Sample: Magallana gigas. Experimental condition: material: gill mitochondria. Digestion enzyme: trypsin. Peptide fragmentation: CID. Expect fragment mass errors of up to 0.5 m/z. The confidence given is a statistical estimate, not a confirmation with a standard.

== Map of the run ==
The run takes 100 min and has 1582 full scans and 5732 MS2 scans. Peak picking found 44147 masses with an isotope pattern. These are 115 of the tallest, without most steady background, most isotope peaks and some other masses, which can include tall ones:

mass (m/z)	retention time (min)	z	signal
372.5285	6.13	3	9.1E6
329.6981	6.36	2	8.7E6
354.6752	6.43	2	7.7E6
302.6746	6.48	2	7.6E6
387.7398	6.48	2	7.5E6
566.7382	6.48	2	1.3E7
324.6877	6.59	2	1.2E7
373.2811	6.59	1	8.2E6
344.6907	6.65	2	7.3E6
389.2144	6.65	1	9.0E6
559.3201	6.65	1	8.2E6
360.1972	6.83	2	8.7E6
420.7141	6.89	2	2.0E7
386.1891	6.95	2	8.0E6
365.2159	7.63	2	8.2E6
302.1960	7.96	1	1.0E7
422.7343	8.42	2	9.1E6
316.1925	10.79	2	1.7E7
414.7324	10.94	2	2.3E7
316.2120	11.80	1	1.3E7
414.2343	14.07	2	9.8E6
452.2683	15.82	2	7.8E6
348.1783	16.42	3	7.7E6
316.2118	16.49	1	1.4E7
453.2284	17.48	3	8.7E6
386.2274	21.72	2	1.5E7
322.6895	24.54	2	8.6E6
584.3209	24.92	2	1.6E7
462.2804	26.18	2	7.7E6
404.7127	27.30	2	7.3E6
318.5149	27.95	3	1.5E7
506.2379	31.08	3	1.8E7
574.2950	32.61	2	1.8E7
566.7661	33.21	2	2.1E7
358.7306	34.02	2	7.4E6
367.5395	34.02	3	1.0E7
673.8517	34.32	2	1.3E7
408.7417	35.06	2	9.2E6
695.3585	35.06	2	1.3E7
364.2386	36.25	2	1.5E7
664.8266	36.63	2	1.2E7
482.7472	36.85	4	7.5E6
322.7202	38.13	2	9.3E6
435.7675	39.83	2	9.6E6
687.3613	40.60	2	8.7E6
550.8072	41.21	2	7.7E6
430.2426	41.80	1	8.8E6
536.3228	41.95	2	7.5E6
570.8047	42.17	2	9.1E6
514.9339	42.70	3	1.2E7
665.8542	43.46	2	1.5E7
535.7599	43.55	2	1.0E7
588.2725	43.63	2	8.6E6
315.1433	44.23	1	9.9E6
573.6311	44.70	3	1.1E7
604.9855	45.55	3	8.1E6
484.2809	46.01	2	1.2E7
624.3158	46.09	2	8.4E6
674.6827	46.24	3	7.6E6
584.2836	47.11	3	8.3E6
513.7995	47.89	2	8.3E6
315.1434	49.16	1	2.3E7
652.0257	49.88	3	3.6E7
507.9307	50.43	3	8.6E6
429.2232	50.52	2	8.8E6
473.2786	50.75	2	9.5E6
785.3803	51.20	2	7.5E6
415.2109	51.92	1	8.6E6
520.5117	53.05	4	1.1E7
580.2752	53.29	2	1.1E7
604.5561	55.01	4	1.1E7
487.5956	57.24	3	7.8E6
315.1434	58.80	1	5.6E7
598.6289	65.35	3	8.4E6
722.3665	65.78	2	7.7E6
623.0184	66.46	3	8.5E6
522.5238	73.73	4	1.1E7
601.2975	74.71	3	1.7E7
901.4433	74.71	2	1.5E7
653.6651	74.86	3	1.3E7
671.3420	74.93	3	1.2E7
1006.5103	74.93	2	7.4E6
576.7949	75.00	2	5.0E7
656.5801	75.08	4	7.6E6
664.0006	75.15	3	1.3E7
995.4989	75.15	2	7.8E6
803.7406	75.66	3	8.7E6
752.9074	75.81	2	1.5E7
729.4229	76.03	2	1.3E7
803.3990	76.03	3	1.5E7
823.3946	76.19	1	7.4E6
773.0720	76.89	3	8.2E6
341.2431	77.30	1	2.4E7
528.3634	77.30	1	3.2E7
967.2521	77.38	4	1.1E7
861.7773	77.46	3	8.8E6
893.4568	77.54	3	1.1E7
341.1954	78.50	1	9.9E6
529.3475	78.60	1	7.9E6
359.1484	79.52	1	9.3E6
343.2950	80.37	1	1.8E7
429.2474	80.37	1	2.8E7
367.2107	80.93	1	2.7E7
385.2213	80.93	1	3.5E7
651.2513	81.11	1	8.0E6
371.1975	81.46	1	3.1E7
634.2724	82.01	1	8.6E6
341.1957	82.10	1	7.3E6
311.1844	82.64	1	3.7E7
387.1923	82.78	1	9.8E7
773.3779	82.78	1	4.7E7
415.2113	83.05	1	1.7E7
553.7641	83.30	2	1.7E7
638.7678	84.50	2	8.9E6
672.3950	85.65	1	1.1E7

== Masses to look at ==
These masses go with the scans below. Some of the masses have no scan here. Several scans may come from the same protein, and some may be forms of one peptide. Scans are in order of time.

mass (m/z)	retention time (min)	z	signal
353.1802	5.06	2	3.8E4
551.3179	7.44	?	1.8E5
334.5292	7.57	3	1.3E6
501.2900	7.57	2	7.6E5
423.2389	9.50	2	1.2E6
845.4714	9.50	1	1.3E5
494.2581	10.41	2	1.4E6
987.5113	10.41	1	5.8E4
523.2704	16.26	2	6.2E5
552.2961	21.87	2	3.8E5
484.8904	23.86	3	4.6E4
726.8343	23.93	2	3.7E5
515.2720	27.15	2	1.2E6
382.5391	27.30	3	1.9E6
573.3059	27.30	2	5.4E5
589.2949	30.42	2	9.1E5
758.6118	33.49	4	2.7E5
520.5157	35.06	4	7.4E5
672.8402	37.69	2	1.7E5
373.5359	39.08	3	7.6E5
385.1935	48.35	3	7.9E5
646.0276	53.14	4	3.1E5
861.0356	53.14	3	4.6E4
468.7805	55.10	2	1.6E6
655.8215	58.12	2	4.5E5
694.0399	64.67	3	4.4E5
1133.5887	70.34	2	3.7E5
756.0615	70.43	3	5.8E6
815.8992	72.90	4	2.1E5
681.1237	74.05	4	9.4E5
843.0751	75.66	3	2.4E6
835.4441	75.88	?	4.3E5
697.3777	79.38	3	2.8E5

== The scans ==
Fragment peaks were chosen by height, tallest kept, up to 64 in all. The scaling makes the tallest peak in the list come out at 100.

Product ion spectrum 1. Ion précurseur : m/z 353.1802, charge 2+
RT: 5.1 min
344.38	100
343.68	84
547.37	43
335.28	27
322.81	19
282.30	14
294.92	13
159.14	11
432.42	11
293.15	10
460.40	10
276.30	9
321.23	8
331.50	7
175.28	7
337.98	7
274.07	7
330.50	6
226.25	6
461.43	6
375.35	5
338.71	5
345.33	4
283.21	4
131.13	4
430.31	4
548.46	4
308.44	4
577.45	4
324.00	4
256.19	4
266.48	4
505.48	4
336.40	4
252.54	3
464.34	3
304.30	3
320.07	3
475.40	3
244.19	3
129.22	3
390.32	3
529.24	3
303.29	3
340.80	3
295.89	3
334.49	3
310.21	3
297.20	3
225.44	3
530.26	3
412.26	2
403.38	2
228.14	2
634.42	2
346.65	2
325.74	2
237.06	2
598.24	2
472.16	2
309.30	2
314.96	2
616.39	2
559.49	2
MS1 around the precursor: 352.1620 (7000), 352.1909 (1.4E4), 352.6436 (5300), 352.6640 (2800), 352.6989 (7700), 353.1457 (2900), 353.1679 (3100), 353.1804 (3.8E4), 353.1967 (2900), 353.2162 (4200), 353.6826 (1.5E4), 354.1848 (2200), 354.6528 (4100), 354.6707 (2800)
Interpretation: ASDGVTR, 0.90
Protein: EGF-like domain-containing protein (A0A8W8MS51, Magallana gigas)
Peak annotations: b2 159.14 | y1 175.28 | b3-H2O 256.19 | y2 276.30 | parent-H2O^2+ 344.38 | y3 375.35 | b5-H2O 412.26 | b5 430.31 | y4 432.42 | y5 547.37 | y5 iso1 548.46 | y6-H2O 616.39 | y6 634.42

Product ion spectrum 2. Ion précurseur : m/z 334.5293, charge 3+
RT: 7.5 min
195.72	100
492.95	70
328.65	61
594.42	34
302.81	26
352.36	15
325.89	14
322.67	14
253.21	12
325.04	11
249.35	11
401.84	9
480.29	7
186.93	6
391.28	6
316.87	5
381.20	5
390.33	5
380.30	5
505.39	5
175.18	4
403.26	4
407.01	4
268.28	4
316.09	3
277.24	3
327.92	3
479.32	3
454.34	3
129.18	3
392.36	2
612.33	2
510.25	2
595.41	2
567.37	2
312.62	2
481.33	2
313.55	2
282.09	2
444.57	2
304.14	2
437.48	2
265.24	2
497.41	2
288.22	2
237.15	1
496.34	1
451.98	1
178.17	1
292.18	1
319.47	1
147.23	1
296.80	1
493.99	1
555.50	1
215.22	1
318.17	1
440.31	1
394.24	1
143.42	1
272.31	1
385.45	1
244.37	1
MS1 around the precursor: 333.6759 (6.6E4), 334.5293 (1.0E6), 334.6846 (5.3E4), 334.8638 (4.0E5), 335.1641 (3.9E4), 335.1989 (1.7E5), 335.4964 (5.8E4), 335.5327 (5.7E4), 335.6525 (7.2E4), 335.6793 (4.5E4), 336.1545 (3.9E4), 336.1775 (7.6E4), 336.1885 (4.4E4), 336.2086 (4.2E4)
Interpretation: QAVVVDSKR, 0.99
Protein: EGF-like domain-containing protein (A0A8W8MS51, Magallana gigas)
Peak annotations: y1 175.18 | y3^2+ 195.72 | b5^2+ 249.35 | y4^2+ 253.21 | y5^2+ 302.81 | parent-H2O^3+ 328.65 | y6^2+ 352.36 | b4-H2O 380.30 | y3 390.33 | y7^2+ 401.84 | y4 505.39 | b6-H2O 594.42 | b6 612.33

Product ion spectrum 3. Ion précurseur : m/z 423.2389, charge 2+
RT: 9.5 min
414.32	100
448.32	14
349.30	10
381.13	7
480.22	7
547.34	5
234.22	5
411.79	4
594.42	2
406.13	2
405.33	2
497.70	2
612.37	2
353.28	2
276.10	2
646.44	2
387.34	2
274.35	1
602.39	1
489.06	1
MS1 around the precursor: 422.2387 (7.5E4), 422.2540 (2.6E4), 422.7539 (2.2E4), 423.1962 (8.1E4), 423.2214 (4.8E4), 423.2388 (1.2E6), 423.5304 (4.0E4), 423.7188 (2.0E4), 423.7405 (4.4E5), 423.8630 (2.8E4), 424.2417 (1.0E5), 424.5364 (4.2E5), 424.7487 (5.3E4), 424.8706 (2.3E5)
Compared with scan 2, the neutral mass is about 156.10 Da lighter. Recurring here: that scan's b6. Moved by the same mass: that scan's y3 to 234.22 (y2 here), y4 to 349.30 (y3 here).
Interpretation: QAVVVDSK, 0.99
Protein: EGF-like domain-containing protein (A0A8W8MS51, Magallana gigas)
Peak annotations: y2 234.22 | y3 349.30 | parent-H2O^2+ 414.32 | y4 448.32 | y5 547.34 | b6-H2O 594.42 | b6 612.37

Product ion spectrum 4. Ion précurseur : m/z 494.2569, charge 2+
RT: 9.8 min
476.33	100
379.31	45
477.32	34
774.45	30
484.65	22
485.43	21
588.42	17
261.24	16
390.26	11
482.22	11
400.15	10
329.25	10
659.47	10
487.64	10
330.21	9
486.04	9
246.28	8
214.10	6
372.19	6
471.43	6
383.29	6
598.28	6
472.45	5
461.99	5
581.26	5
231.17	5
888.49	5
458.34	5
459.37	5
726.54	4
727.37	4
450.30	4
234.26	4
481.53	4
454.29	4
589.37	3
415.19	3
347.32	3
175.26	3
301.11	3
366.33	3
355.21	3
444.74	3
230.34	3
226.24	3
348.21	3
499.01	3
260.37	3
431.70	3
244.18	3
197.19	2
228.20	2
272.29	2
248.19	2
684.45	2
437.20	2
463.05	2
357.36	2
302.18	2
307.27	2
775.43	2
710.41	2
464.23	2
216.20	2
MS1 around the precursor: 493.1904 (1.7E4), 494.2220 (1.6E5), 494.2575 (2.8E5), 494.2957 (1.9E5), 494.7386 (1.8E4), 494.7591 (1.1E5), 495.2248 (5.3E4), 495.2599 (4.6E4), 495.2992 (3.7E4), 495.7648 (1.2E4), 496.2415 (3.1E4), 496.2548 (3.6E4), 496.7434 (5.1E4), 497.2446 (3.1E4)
Interpretation: VNDAVVENK, 0.99
Protein: EGF-like domain-containing protein (A0A8W8MS51, Magallana gigas)
Peak annotations: b2-NH3 197.19 | b2 214.10 | y2-NH3 244.18 | y2 261.24 | a3 301.11 | b3 329.25 | b4-NH3 383.29 | y3 390.26 | b4 400.15 | y8^2+ 444.74 | b5-NH3 482.22 | b6-NH3 581.26 | y5 588.42 | y5 iso1 589.37 | b6 598.28 | y6 659.47 | b7-NH3 710.41 | y7 774.45 | y7 iso1 775.43 | y8 888.49

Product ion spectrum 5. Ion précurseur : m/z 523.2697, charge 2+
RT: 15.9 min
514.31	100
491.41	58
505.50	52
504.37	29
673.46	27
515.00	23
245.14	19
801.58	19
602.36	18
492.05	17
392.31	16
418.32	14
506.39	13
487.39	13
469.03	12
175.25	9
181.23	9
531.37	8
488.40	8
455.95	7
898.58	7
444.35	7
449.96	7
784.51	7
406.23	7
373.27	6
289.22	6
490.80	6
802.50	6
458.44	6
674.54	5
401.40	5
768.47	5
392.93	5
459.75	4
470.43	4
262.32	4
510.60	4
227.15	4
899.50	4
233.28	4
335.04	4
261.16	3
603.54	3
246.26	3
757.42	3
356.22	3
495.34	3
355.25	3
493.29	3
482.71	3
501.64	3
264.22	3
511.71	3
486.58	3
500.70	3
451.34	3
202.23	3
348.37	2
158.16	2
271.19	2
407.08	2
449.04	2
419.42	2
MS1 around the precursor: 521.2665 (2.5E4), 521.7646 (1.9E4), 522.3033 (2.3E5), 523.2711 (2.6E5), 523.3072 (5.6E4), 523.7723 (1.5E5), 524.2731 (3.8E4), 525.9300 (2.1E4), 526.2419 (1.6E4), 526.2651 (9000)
Interpretation: M[+15.9949]PQAAIEAAK, 0.99
Protein: alanine transaminase (CGI_10016485, K1QAF3, Magallana gigas)
Peak annotations: b2-H2O 227.15 | b2 245.14 | y3-H2O 271.19 | y3 289.22 | b3-H2O 355.25 | b3-NH3 356.22 | b3 373.27 | y8-H2O^2+ 392.31 | y4 418.32 | y4 iso1 419.42 | b4 444.35 | parent-H2O^2+ 514.31 | y5 531.37 | y6 602.36 | y6 iso1 603.54 | y7 673.46 | y7 iso1 674.54 | b7 757.42 | y8-NH3 784.51 | y8 801.58 | y8 iso1 802.50 | y9 898.58 | b9 899.50

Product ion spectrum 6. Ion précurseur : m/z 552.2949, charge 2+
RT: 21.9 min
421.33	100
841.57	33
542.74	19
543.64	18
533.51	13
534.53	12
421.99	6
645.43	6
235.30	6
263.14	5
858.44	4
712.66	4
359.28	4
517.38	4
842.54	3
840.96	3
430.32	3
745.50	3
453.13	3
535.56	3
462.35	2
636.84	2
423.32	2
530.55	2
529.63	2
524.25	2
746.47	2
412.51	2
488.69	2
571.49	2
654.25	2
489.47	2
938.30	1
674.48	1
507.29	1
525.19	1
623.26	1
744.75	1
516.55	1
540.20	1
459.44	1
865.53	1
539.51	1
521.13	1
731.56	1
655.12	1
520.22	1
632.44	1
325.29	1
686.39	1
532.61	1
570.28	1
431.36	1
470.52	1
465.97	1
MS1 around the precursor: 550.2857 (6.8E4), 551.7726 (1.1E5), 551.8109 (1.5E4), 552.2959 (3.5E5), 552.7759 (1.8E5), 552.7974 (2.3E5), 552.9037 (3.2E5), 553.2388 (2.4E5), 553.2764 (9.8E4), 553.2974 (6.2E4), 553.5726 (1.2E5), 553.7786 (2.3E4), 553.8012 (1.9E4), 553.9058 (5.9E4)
Interpretation: YVPVQSAPSR, 0.99
Protein: Collagen alpha-5(VI) chain (CGI_10022101, K1R259, Magallana gigas)
Peak annotations: a2 235.30 | b2 263.14 | y3 359.28 | y8^2+ 421.33 | y4 430.32 | y5 517.38 | y6 645.43 | b7 745.50 | y8 841.57 | b8 842.54

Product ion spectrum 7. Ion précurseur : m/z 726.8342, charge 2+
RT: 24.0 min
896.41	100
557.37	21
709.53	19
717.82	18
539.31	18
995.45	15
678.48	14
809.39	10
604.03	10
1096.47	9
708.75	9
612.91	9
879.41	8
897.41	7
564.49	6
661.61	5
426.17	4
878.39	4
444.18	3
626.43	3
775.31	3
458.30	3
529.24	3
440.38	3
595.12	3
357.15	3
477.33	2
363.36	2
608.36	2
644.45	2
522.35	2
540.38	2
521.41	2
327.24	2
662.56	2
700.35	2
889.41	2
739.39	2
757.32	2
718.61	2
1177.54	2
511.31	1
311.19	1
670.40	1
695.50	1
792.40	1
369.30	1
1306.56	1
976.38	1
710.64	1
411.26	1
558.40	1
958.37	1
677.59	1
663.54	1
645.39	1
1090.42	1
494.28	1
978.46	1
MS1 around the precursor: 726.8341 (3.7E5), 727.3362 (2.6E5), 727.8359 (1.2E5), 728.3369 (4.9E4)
Interpretation: IDQTVSMNSNSEK, 0.99
Protein: EGF-like domain-containing protein (A0A8W8MS51, Magallana gigas)
Peak annotations: b3 357.15 | y3 363.36 | b4 458.30 | y4 477.33 | a5 529.24 | b5-H2O 539.31 | b5 557.37 | b5 iso1 558.40 | y5 564.49 | y11-H2O^2+ 604.03 | y11^2+ 612.91 | b6-H2O 626.43 | b6 644.45 | b6 iso1 645.39 | y6 678.48 | parent-H2O^2+ 717.82 | b7 775.31 | y7 809.39 | y8-H2O 878.39 | y8-NH3 879.41 | b8 889.41 | y8 896.41 | y8 iso1 897.41 | y9 995.45 | y10 1096.47 | b11 1177.54 | b12 1306.56

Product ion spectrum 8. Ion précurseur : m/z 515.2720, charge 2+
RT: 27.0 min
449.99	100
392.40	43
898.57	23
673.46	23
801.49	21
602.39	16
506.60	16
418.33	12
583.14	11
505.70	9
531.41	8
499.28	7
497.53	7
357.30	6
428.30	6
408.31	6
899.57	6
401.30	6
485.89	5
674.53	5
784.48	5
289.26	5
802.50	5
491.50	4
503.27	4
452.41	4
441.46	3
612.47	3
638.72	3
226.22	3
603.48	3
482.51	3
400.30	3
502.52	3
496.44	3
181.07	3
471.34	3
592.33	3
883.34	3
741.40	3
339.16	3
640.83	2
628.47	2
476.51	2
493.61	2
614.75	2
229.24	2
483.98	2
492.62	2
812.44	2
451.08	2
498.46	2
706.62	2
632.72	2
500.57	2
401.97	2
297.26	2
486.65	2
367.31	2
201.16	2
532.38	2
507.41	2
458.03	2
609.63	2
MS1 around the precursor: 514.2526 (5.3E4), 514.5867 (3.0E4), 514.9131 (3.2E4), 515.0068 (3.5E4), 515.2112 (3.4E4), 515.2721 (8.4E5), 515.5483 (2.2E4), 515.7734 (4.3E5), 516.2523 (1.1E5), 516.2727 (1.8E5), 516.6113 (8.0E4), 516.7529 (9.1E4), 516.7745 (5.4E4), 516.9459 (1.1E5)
Compared with scan 5, the neutral mass is about 16.00 Da lighter. The peaks in common include that scan's y3, y4, y5, y6, y7, y8 and y9. Shifted by that mass: scan 5's b2 to 229.24, b3 to 357.30, b4 to 428.30, b7 to 741.40.
Interpretation: MPQAAIEAAK, 0.99
Protein: alanine transaminase (CGI_10016485, K1QAF3, Magallana gigas)
Peak annotations: b2 229.24 | y3 289.26 | b3-H2O 339.16 | b3 357.30 | y8-H2O^2+ 392.40 | y4 418.33 | b4 428.30 | y9^2+ 449.99 | a5 471.34 | b5 499.28 | parent-H2O^2+ 506.60 | y5 531.41 | y5 iso1 532.38 | y6 602.39 | y6 iso1 603.48 | b6 612.47 | y7 673.46 | y7 iso1 674.53 | b7 741.40 | y8 801.49 | y8 iso1 802.50 | b8 812.44 | y9 898.57 | y9 iso1 899.57

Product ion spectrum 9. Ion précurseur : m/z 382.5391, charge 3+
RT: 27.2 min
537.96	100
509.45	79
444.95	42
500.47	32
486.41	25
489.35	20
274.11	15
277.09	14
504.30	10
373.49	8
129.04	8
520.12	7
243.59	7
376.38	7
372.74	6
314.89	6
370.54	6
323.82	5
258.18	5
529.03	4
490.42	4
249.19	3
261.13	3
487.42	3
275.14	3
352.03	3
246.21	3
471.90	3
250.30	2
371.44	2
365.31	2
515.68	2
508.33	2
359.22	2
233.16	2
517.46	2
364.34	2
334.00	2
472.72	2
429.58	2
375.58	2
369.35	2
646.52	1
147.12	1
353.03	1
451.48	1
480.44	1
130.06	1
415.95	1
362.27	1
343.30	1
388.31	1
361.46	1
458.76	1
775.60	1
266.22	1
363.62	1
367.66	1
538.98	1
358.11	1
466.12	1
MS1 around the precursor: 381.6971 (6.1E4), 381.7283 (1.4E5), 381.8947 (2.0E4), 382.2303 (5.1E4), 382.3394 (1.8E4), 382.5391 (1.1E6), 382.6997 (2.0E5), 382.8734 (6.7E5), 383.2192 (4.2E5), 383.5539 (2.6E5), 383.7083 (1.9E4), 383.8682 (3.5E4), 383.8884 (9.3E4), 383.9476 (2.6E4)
Interpretation: AGEIEEELKK, 0.99
Protein: alanine transaminase (CGI_10016485, K1QAF3, Magallana gigas)
Peak annotations: b2 129.04 | y5^2+ 323.82 | y7^2+ 444.95 | b9^2+ 500.47 | y8^2+ 509.45 | y9^2+ 537.96

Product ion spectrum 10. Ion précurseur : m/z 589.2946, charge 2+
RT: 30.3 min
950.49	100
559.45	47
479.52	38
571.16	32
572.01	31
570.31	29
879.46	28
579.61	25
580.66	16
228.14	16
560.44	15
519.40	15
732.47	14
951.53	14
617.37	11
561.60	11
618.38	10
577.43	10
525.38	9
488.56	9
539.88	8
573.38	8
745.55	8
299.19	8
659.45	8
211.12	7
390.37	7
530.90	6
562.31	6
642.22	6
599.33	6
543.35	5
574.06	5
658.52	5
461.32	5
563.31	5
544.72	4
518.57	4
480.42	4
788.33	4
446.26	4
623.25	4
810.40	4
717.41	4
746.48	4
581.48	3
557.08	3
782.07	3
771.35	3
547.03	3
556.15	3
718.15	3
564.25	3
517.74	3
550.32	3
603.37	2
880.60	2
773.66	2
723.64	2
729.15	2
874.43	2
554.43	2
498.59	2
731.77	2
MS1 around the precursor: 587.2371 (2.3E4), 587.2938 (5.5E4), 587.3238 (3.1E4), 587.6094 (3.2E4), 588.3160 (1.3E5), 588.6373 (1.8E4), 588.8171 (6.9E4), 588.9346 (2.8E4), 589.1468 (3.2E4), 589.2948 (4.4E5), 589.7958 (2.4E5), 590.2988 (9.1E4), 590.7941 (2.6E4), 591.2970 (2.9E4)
Interpretation: VQAFNVENEK, 0.99
Protein: Lysosome-associated membrane glycoprotein 5 (A0A8W8IS84, Magallana gigas)
Peak annotations: b2-NH3 211.12 | b2 228.14 | b3 299.19 | y3 390.37 | b4 446.26 | y4 519.40 | y9^2+ 539.88 | b5-NH3 543.35 | y5 618.38 | b6 659.45 | y6 732.47 | b7-NH3 771.35 | y7 879.46 | y7 iso1 880.60 | y8 950.49 | y8 iso1 951.53

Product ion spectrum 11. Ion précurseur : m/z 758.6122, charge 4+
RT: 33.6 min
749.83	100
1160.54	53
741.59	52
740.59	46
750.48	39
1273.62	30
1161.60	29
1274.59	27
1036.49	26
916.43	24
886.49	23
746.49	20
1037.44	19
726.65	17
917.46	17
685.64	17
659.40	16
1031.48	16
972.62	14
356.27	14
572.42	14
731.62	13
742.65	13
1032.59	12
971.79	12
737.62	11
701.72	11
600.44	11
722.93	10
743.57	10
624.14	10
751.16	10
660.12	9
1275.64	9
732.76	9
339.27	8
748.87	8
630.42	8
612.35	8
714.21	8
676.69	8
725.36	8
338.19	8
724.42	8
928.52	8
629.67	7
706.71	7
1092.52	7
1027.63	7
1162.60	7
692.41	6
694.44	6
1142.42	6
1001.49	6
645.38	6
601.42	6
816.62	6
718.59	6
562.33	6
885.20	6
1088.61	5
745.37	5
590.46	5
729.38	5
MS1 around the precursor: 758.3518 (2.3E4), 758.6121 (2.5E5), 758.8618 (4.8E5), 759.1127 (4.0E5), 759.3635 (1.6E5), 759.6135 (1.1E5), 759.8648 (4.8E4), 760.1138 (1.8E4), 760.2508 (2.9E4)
Interpretation: unknown

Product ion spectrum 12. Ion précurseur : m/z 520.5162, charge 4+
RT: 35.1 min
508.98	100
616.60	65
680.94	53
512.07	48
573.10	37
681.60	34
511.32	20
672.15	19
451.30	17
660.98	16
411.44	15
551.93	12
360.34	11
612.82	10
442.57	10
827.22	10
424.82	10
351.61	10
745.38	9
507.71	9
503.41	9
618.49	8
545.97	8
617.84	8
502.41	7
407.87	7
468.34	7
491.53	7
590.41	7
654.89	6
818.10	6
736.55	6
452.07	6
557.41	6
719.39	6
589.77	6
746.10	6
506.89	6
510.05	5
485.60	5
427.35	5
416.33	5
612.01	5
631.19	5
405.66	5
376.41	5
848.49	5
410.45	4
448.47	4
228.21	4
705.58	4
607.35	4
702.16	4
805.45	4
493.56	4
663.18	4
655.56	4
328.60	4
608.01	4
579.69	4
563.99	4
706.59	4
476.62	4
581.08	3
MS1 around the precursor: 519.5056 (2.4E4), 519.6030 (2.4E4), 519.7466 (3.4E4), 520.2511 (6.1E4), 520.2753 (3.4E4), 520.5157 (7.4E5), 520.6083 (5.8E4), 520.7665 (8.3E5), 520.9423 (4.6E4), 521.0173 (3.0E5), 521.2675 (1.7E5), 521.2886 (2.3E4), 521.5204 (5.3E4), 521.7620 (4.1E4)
Interpretation: not identified

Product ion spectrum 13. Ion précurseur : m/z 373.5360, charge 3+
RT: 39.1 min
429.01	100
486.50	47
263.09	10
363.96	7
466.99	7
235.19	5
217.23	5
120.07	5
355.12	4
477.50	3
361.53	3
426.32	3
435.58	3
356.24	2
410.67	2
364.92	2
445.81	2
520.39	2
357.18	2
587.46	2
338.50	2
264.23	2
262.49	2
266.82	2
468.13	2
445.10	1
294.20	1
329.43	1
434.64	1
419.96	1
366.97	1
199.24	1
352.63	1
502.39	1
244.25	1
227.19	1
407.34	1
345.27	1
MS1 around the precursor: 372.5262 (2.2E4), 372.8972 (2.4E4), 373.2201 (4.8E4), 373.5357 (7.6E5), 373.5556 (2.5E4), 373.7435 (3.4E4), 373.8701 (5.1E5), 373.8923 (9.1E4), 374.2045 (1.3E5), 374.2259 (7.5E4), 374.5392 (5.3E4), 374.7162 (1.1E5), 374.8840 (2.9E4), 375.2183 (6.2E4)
Interpretation: FDIRPEVSR, 0.98
Protein: EF-hand calcium-binding domain-containing protein 6 (CGI_10014601, K1PYF0, Magallana gigas)
Peak annotations: a2 235.19 | b2 263.09 | y3 361.53 | y7^2+ 429.01 | y8-H2O^2+ 477.50 | y8^2+ 486.50

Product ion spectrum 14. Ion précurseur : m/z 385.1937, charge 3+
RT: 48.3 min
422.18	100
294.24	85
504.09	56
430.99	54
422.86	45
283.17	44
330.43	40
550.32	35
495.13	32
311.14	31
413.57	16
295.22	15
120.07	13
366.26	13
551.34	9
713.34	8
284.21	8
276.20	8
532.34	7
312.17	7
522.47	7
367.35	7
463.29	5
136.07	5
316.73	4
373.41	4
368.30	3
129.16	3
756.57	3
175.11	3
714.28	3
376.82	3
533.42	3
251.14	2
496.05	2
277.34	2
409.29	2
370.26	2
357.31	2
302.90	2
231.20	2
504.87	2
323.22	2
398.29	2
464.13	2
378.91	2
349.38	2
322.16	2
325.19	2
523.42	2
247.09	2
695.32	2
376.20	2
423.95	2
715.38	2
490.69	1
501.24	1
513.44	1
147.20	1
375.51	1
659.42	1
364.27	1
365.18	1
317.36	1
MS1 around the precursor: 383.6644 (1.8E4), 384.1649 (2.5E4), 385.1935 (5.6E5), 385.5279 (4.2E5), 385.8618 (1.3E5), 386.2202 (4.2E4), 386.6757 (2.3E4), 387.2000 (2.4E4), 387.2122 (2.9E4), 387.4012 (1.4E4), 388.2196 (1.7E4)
Interpretation: FYSPHIDFK, 0.99
Protein: NADH dehydrogenase [ubiquinone] 1 alpha subcomplex subunit 4 (A0A8W8ND54, Magallana gigas)
Peak annotations: Imm-F 120.07 | y1-H2O 129.16 | Imm-Y 136.07 | a2 283.17 | y2 294.24 | b2 311.14 | b5^2+ 316.73 | y5^2+ 330.43 | b6^2+ 373.41 | y3 409.29 | y7-H2O^2+ or y7-NH3^2+ 413.57 | y7^2+ 422.18 | b7^2+ 430.99 | b4 495.13 | b4 iso1 496.05 | y8^2+ or b8^2+ 504.09 | y4 522.47 | y4 iso1 523.42 | y6 756.57

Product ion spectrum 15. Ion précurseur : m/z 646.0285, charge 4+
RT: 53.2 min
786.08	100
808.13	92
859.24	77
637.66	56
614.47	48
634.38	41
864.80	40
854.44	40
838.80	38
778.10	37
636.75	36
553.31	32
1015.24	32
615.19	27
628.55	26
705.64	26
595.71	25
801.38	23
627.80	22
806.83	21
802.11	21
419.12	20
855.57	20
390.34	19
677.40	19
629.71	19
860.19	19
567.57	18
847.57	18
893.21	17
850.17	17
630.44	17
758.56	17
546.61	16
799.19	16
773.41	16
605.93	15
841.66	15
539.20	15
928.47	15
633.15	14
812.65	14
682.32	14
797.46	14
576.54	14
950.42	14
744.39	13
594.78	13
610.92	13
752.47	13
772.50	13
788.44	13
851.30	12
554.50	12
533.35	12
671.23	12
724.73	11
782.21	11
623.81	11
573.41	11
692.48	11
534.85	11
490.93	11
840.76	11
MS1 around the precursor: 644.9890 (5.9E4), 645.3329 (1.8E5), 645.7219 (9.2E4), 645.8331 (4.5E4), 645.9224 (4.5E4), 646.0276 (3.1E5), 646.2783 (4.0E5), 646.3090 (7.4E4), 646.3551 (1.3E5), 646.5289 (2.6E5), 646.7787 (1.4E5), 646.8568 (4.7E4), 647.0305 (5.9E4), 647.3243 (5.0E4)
Interpretation: YSKEEDLDDM[+15.9949]EKDLGDEYGWK, 0.99
Protein: Transmembrane 9 superfamily member (CGI_10012749, K1PSA1, Magallana gigas)
Peak annotations: y3 390.34 | y4 553.31 | y4 iso1 554.50 | y10^2+ 605.93 | b16^3+ 634.38 | y5 682.32 | b6 752.47 | y19^3+ 778.10 | y6 797.46 | y13^2+ 801.38 | b13^2+ 808.13 | y7 854.44 | y7 iso1 855.57 | y14^2+ 859.24 | b14^2+ 864.80 | b15^2+ 893.21 | b16^2+ or y8-NH3 950.42 | b17^2+ 1015.24

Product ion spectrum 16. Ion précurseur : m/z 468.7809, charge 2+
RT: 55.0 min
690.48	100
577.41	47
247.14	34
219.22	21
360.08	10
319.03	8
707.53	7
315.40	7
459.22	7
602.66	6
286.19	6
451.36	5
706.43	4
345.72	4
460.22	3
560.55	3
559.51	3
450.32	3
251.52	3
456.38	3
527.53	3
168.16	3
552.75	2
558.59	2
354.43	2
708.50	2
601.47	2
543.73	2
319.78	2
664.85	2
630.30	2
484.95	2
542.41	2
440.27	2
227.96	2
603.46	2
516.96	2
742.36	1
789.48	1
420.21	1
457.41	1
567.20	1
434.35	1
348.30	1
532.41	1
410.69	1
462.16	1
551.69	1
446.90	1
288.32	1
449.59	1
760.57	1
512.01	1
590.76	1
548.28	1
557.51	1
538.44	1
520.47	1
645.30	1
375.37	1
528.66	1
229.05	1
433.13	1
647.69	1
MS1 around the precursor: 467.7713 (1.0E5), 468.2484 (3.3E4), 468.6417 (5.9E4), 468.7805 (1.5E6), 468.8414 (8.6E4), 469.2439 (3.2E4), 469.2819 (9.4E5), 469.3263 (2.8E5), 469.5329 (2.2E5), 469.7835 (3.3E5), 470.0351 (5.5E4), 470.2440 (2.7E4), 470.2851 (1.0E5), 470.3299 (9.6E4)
Interpretation: FVIPYVAK, 0.50; alternatively VFLPVFSK, 0.10
Protein: Lysosome-associated membrane glycoprotein 5 (A0A8W8IS84, Magallana gigas), if the peptide is right
Peak annotations (best match): a2 219.22 | b2 247.14 | y6^2+ 345.72 | b3 360.08 | y5 577.41 | y6 690.48

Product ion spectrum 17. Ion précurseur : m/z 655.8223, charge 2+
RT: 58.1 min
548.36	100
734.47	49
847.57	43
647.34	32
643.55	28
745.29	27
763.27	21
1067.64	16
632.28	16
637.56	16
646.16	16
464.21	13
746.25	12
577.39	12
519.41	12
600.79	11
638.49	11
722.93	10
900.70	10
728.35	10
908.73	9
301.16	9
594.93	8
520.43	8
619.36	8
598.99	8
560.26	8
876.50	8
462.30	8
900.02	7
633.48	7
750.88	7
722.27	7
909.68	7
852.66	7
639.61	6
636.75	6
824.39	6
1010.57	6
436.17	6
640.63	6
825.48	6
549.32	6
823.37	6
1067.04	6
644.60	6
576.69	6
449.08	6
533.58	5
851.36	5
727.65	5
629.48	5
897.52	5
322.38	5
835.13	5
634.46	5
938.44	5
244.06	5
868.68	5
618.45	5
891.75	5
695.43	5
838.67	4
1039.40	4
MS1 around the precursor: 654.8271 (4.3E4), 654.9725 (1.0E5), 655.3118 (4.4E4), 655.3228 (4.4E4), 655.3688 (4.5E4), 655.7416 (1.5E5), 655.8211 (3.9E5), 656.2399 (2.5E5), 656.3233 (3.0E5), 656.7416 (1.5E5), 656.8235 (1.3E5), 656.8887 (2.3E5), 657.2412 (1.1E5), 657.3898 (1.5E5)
Interpretation: NEGYLSVPEFR, 0.99
Protein: EF-hand calcium-binding domain-containing protein 6 (CGI_10014601, K1PYF0, Magallana gigas)
Peak annotations: b2 244.06 | b3 301.16 | y2 322.38 | a4 436.17 | b4 464.21 | y4 548.36 | b5-NH3 560.26 | b5 577.39 | y10^2+ 598.99 | y5-H2O 629.48 | y6 734.47 | y7 847.57 | y8 1010.57 | y9 1067.64

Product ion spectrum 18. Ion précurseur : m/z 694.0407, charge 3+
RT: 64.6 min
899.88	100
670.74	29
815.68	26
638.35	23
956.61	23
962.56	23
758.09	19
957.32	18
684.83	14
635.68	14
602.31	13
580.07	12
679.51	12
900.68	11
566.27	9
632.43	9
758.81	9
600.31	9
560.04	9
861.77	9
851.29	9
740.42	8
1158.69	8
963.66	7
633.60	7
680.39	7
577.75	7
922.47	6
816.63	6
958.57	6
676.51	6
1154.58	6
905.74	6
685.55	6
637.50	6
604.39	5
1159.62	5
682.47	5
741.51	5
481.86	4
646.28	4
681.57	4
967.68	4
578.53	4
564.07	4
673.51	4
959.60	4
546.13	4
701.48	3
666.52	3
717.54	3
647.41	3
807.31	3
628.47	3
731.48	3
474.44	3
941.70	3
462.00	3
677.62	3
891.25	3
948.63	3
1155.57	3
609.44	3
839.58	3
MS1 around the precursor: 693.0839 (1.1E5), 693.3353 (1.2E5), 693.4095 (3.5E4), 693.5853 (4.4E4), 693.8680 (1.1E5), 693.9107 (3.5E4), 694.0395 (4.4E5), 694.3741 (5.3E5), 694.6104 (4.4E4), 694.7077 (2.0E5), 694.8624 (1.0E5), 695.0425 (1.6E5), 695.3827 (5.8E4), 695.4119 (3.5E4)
Interpretation: APNPADIKDPVFNVQDIVK, 0.99
Protein: beta-N-acetylhexosaminidase (A0A8W8JUC7, Magallana gigas)
Peak annotations: y4 474.44 | b11^2+ 560.04 | b6 566.27 | y10^2+ 580.07 | y16^3+ 600.31 | y5 602.31 | y11^2+ 637.50 | y17^3+ 638.35 | y18^3+ 670.74 | b7 679.51 | b7 iso1 680.39 | y13^2+ 758.09 | y14^2+ 815.68 | y15^2+ 851.29 | b16^2+ 861.77 | y16^2+ 899.88 | b9 922.47 | y17^2+ 956.61 | y8 962.56 | y8 iso1 963.66 | b18^2+ 967.68 | y10 1158.69 | y10 iso1 1159.62

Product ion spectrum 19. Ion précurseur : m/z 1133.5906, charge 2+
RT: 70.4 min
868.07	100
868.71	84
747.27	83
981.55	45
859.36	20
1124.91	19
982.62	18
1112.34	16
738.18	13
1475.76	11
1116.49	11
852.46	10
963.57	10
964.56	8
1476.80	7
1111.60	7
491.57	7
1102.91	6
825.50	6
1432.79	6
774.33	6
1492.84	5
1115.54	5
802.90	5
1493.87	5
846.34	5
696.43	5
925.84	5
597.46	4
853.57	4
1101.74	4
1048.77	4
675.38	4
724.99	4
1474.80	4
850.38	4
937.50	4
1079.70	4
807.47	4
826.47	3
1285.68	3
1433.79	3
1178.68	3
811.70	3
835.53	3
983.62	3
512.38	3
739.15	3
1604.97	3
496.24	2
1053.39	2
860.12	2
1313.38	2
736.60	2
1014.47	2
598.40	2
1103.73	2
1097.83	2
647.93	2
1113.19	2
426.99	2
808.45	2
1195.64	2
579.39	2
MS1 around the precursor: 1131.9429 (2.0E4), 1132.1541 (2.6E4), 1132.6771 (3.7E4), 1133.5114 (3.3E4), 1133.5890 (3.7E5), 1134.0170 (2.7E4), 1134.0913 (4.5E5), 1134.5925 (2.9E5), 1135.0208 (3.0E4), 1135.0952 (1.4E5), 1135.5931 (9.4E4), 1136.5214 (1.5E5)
Interpretation: AVFVDLEPTVVDEVRTGTYR, 0.99
Protein: Tubulin alpha chain (A0A8W8IMA0, Magallana gigas)
Peak annotations: y4 496.24 | y5-H2O 579.39 | y5 597.46 | y11^2+ 647.93 | y13-H2O^2+ 738.18 | y13^2+ 747.27 | b7 774.33 | y7 852.46 | y15-H2O^2+ or y15-NH3^2+ 859.36 | y15^2+ 868.07 | y8-H2O 963.57 | y8 981.55 | y8 iso1 982.62 | y18^2+ 1048.77 | parent-H2O^2+ 1124.91 | y10-NH3 1178.68 | y10 1195.64 | b12 1285.68 | y13-H2O 1474.80 | y13-NH3 1475.76 | y13-NH3 iso1 1476.80 | y13 1492.84 | y13 iso1 1493.87

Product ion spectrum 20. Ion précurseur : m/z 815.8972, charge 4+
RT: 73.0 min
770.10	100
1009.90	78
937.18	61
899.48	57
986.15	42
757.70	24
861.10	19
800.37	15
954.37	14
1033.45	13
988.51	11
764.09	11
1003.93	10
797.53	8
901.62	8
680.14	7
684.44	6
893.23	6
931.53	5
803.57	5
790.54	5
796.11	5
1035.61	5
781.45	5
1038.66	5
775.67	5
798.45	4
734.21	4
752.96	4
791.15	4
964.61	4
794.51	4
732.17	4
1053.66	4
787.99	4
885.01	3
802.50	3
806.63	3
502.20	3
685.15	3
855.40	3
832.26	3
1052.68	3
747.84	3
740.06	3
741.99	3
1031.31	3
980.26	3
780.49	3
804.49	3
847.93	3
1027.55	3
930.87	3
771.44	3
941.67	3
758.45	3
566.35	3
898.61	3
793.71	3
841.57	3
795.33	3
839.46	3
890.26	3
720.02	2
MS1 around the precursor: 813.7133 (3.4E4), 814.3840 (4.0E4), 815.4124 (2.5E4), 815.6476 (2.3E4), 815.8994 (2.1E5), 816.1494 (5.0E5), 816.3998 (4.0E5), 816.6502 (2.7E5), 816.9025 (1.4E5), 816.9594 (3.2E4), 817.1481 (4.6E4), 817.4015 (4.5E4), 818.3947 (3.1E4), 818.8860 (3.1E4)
Interpretation: YAAM[+15.9949]LDSADIRDDLDLVTEVHSPSGEVVAR, 0.99
Protein: BSD domain-containing protein (A0A8W8HY89, Magallana gigas)
Peak annotations: b5 566.35 | y21-H2O^3+ 764.09 | y21^3+ 770.10 | y8-NH3 797.53 | y8-NH3 iso1 798.45 | b8 839.46 | y24^3+ 861.10 | y25^3+ 899.48 | y9 901.62 | y26^3+ 937.18 | b9 954.37 | y27^3+ 986.15 | y28-H2O^3+ or y28-NH3^3+ 1003.93 | y28^3+ 1009.90 | y29^3+ 1033.45 | y10 1038.66

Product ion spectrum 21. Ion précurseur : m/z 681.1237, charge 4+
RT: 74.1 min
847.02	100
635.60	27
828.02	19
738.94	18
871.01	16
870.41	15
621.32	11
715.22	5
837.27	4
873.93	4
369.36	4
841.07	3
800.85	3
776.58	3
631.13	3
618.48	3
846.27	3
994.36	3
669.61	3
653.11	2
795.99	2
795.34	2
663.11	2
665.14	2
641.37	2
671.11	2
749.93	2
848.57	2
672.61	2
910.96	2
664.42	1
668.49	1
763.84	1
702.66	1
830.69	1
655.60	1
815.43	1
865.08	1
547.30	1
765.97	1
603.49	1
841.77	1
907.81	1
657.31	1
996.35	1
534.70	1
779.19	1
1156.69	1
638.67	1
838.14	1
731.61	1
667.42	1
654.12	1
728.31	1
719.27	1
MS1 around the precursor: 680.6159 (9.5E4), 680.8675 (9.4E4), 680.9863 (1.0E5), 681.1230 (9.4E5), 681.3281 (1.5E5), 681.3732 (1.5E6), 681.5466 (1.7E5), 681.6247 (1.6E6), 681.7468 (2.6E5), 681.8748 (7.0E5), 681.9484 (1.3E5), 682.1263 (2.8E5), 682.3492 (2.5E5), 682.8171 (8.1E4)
Interpretation: IAGPGLAANHFFQIKPEQALAALESK, 0.99
Protein: BSD domain-containing protein (A0A8W8HY89, Magallana gigas)
Peak annotations: y6 618.48 | y17^3+ 653.11 | y22^3+ 795.34 | y15-H2O^2+ 828.02 | y15^2+ 837.27 | y25^3+ 870.41

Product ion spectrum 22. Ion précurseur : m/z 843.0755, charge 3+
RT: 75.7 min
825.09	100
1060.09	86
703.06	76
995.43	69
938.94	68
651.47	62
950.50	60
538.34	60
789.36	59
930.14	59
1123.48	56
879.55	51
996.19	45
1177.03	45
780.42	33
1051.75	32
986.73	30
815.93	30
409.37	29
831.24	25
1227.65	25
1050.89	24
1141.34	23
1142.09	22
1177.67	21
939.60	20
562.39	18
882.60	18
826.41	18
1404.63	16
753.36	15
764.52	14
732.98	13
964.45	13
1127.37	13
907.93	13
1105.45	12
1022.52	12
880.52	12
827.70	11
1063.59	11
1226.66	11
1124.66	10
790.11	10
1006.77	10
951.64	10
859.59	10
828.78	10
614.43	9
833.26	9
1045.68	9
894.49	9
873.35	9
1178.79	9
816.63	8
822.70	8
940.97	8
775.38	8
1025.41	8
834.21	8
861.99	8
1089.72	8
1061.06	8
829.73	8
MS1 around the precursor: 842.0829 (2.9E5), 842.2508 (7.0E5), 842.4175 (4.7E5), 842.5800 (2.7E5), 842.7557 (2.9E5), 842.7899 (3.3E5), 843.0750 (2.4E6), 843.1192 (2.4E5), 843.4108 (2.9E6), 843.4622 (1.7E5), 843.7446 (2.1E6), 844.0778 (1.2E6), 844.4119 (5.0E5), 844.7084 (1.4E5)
Interpretation: GAYHPSFVYTPEDIADIIEYAR, 0.99
Protein: beta-N-acetylhexosaminidase (A0A8W8JUC7, Magallana gigas)
Peak annotations: y3 409.37 | y4 538.34 | b10^2+ 562.39 | y5 651.47 | y12^2+ 703.06 | b13^2+ 732.98 | y13^2+ 753.36 | y6 764.52 | b14-H2O^2+ 780.42 | b14^2+ 789.36 | b15-H2O^2+ 815.93 | b15^2+ 825.09 | b8 859.59 | y7 879.55 | y7 iso1 880.52 | b16^2+ 882.60 | b17-H2O^2+ 930.14 | b17^2+ 938.94 | y8 950.50 | y8 iso1 951.64 | b18-H2O^2+ 986.73 | b18^2+ 995.43 | b9 1022.52 | y9-H2O 1045.68 | b19^2+ 1060.09 | y9 1063.59 | b10 1123.48 | b10 iso1 1124.66 | b21^2+ 1177.03 | y12 1404.63

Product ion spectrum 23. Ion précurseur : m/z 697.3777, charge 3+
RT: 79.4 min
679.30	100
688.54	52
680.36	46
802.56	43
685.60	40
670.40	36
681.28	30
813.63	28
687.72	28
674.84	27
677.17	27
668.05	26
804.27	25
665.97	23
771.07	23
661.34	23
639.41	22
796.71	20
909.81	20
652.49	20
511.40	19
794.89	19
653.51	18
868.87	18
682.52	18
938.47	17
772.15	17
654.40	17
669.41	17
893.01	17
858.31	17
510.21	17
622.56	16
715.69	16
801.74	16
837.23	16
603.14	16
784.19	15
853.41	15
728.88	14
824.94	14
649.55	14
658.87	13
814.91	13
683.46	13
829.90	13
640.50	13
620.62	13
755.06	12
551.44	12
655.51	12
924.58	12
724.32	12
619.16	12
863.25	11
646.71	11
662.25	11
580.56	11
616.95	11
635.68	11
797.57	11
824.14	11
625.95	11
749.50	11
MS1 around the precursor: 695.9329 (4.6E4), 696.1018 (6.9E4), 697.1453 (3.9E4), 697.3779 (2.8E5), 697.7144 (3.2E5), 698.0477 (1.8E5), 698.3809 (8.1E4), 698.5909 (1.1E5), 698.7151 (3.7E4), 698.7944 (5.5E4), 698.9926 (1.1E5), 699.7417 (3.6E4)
Interpretation: none found

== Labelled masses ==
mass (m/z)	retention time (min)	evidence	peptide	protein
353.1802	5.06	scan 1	ASDGVTR	EGF-like domain-containing protein (A0A8W8MS51)
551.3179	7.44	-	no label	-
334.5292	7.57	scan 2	QAVVVDSKR	EGF-like domain-containing protein (A0A8W8MS51)
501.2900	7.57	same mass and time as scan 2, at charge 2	QAVVVDSKR	EGF-like domain-containing protein (A0A8W8MS51)
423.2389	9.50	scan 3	QAVVVDSK	EGF-like domain-containing protein (A0A8W8MS51)
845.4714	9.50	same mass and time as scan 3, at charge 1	QAVVVDSK	EGF-like domain-containing protein (A0A8W8MS51)
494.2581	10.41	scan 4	VNDAVVENK	EGF-like domain-containing protein (A0A8W8MS51)
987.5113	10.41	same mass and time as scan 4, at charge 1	VNDAVVENK	EGF-like domain-containing protein (A0A8W8MS51)
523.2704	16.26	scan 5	M[+15.9949]PQAAIEAAK	alanine transaminase (K1QAF3)
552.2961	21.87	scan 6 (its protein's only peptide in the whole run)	YVPVQSAPSR	Collagen alpha-5(VI) chain (K1R259) (rests on one peptide)
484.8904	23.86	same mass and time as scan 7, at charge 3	IDQTVSMNSNSEK	EGF-like domain-containing protein (A0A8W8MS51)
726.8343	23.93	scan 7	IDQTVSMNSNSEK	EGF-like domain-containing protein (A0A8W8MS51)
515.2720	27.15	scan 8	MPQAAIEAAK	alanine transaminase (K1QAF3)
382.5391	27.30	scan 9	AGEIEEELKK	alanine transaminase (K1QAF3)
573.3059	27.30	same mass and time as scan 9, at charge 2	AGEIEEELKK	alanine transaminase (K1QAF3)
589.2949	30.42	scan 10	VQAFNVENEK	Lysosome-associated membrane glycoprotein 5 (A0A8W8IS84)
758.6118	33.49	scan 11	no label	-
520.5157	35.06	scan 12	no label	-
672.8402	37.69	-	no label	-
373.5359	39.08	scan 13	FDIRPEVSR	EF-hand calcium-binding domain-containing protein 6 (K1PYF0)
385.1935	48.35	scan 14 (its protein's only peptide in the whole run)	FYSPHIDFK	NADH dehydrogenase [ubiquinone] 1 alpha subcomplex subunit 4 (A0A8W8ND54) (rests on one peptide)
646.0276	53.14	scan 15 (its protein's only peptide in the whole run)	YSKEEDLDDM[+15.9949]EKDLGDEYGWK	Transmembrane 9 superfamily member (K1PSA1) (rests on one peptide)
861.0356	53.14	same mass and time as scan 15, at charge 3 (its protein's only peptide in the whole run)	YSKEEDLDDM[+15.9949]EKDLGDEYGWK	Transmembrane 9 superfamily member (K1PSA1) (rests on one peptide)
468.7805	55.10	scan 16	FVIPYVAK (uncertain)	Lysosome-associated membrane glycoprotein 5 (A0A8W8IS84), if the peptide is right
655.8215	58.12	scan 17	NEGYLSVPEFR	EF-hand calcium-binding domain-containing protein 6 (K1PYF0)
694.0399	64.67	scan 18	APNPADIKDPVFNVQDIVK	beta-N-acetylhexosaminidase (A0A8W8JUC7)
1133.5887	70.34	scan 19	AVFVDLEPTVVDEVRTGTYR	Tubulin alpha chain (A0A8W8IMA0)
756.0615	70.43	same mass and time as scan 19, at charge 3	AVFVDLEPTVVDEVRTGTYR	Tubulin alpha chain (A0A8W8IMA0)
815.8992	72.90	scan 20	YAAM[+15.9949]LDSADIRDDLDLVTEVHSPSGEVVAR	BSD domain-containing protein (A0A8W8HY89)
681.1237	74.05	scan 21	IAGPGLAANHFFQIKPEQALAALESK	BSD domain-containing protein (A0A8W8HY89)
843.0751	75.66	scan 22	GAYHPSFVYTPEDIADIIEYAR	beta-N-acetylhexosaminidase (A0A8W8JUC7)
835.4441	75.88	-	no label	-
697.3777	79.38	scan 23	no label	-

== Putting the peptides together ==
- Scans 1, 2, 3, 4 and 7: 5 peptides of EGF-like domain-containing protein (A0A8W8MS51, Magallana gigas). These scans cover residues 317-323, 1096-1108, 1118-1126 and 1333-1341 of its 1472 residues.
- Scans 5, 8 and 9: 2 peptides of alanine transaminase (CGI_10016485, K1QAF3, Magallana gigas). These scans cover residues 41-50 and 416-425 of its 492 residues.
- Scans 13 and 17: 2 peptides of EF-hand calcium-binding domain-containing protein 6 (CGI_10014601, K1PYF0, Magallana gigas). These scans cover residues 683-691 and 897-907 of its 958 residues.
- Scans 18 and 22: 2 peptides of beta-N-acetylhexosaminidase (A0A8W8JUC7, Magallana gigas). These scans cover residues 92-110 and 471-492 of its 916 residues.
- Scans 20 and 21: 2 peptides of BSD domain-containing protein (A0A8W8HY89, Magallana gigas). These scans cover residues 40-65 and 234-263 of its 408 residues.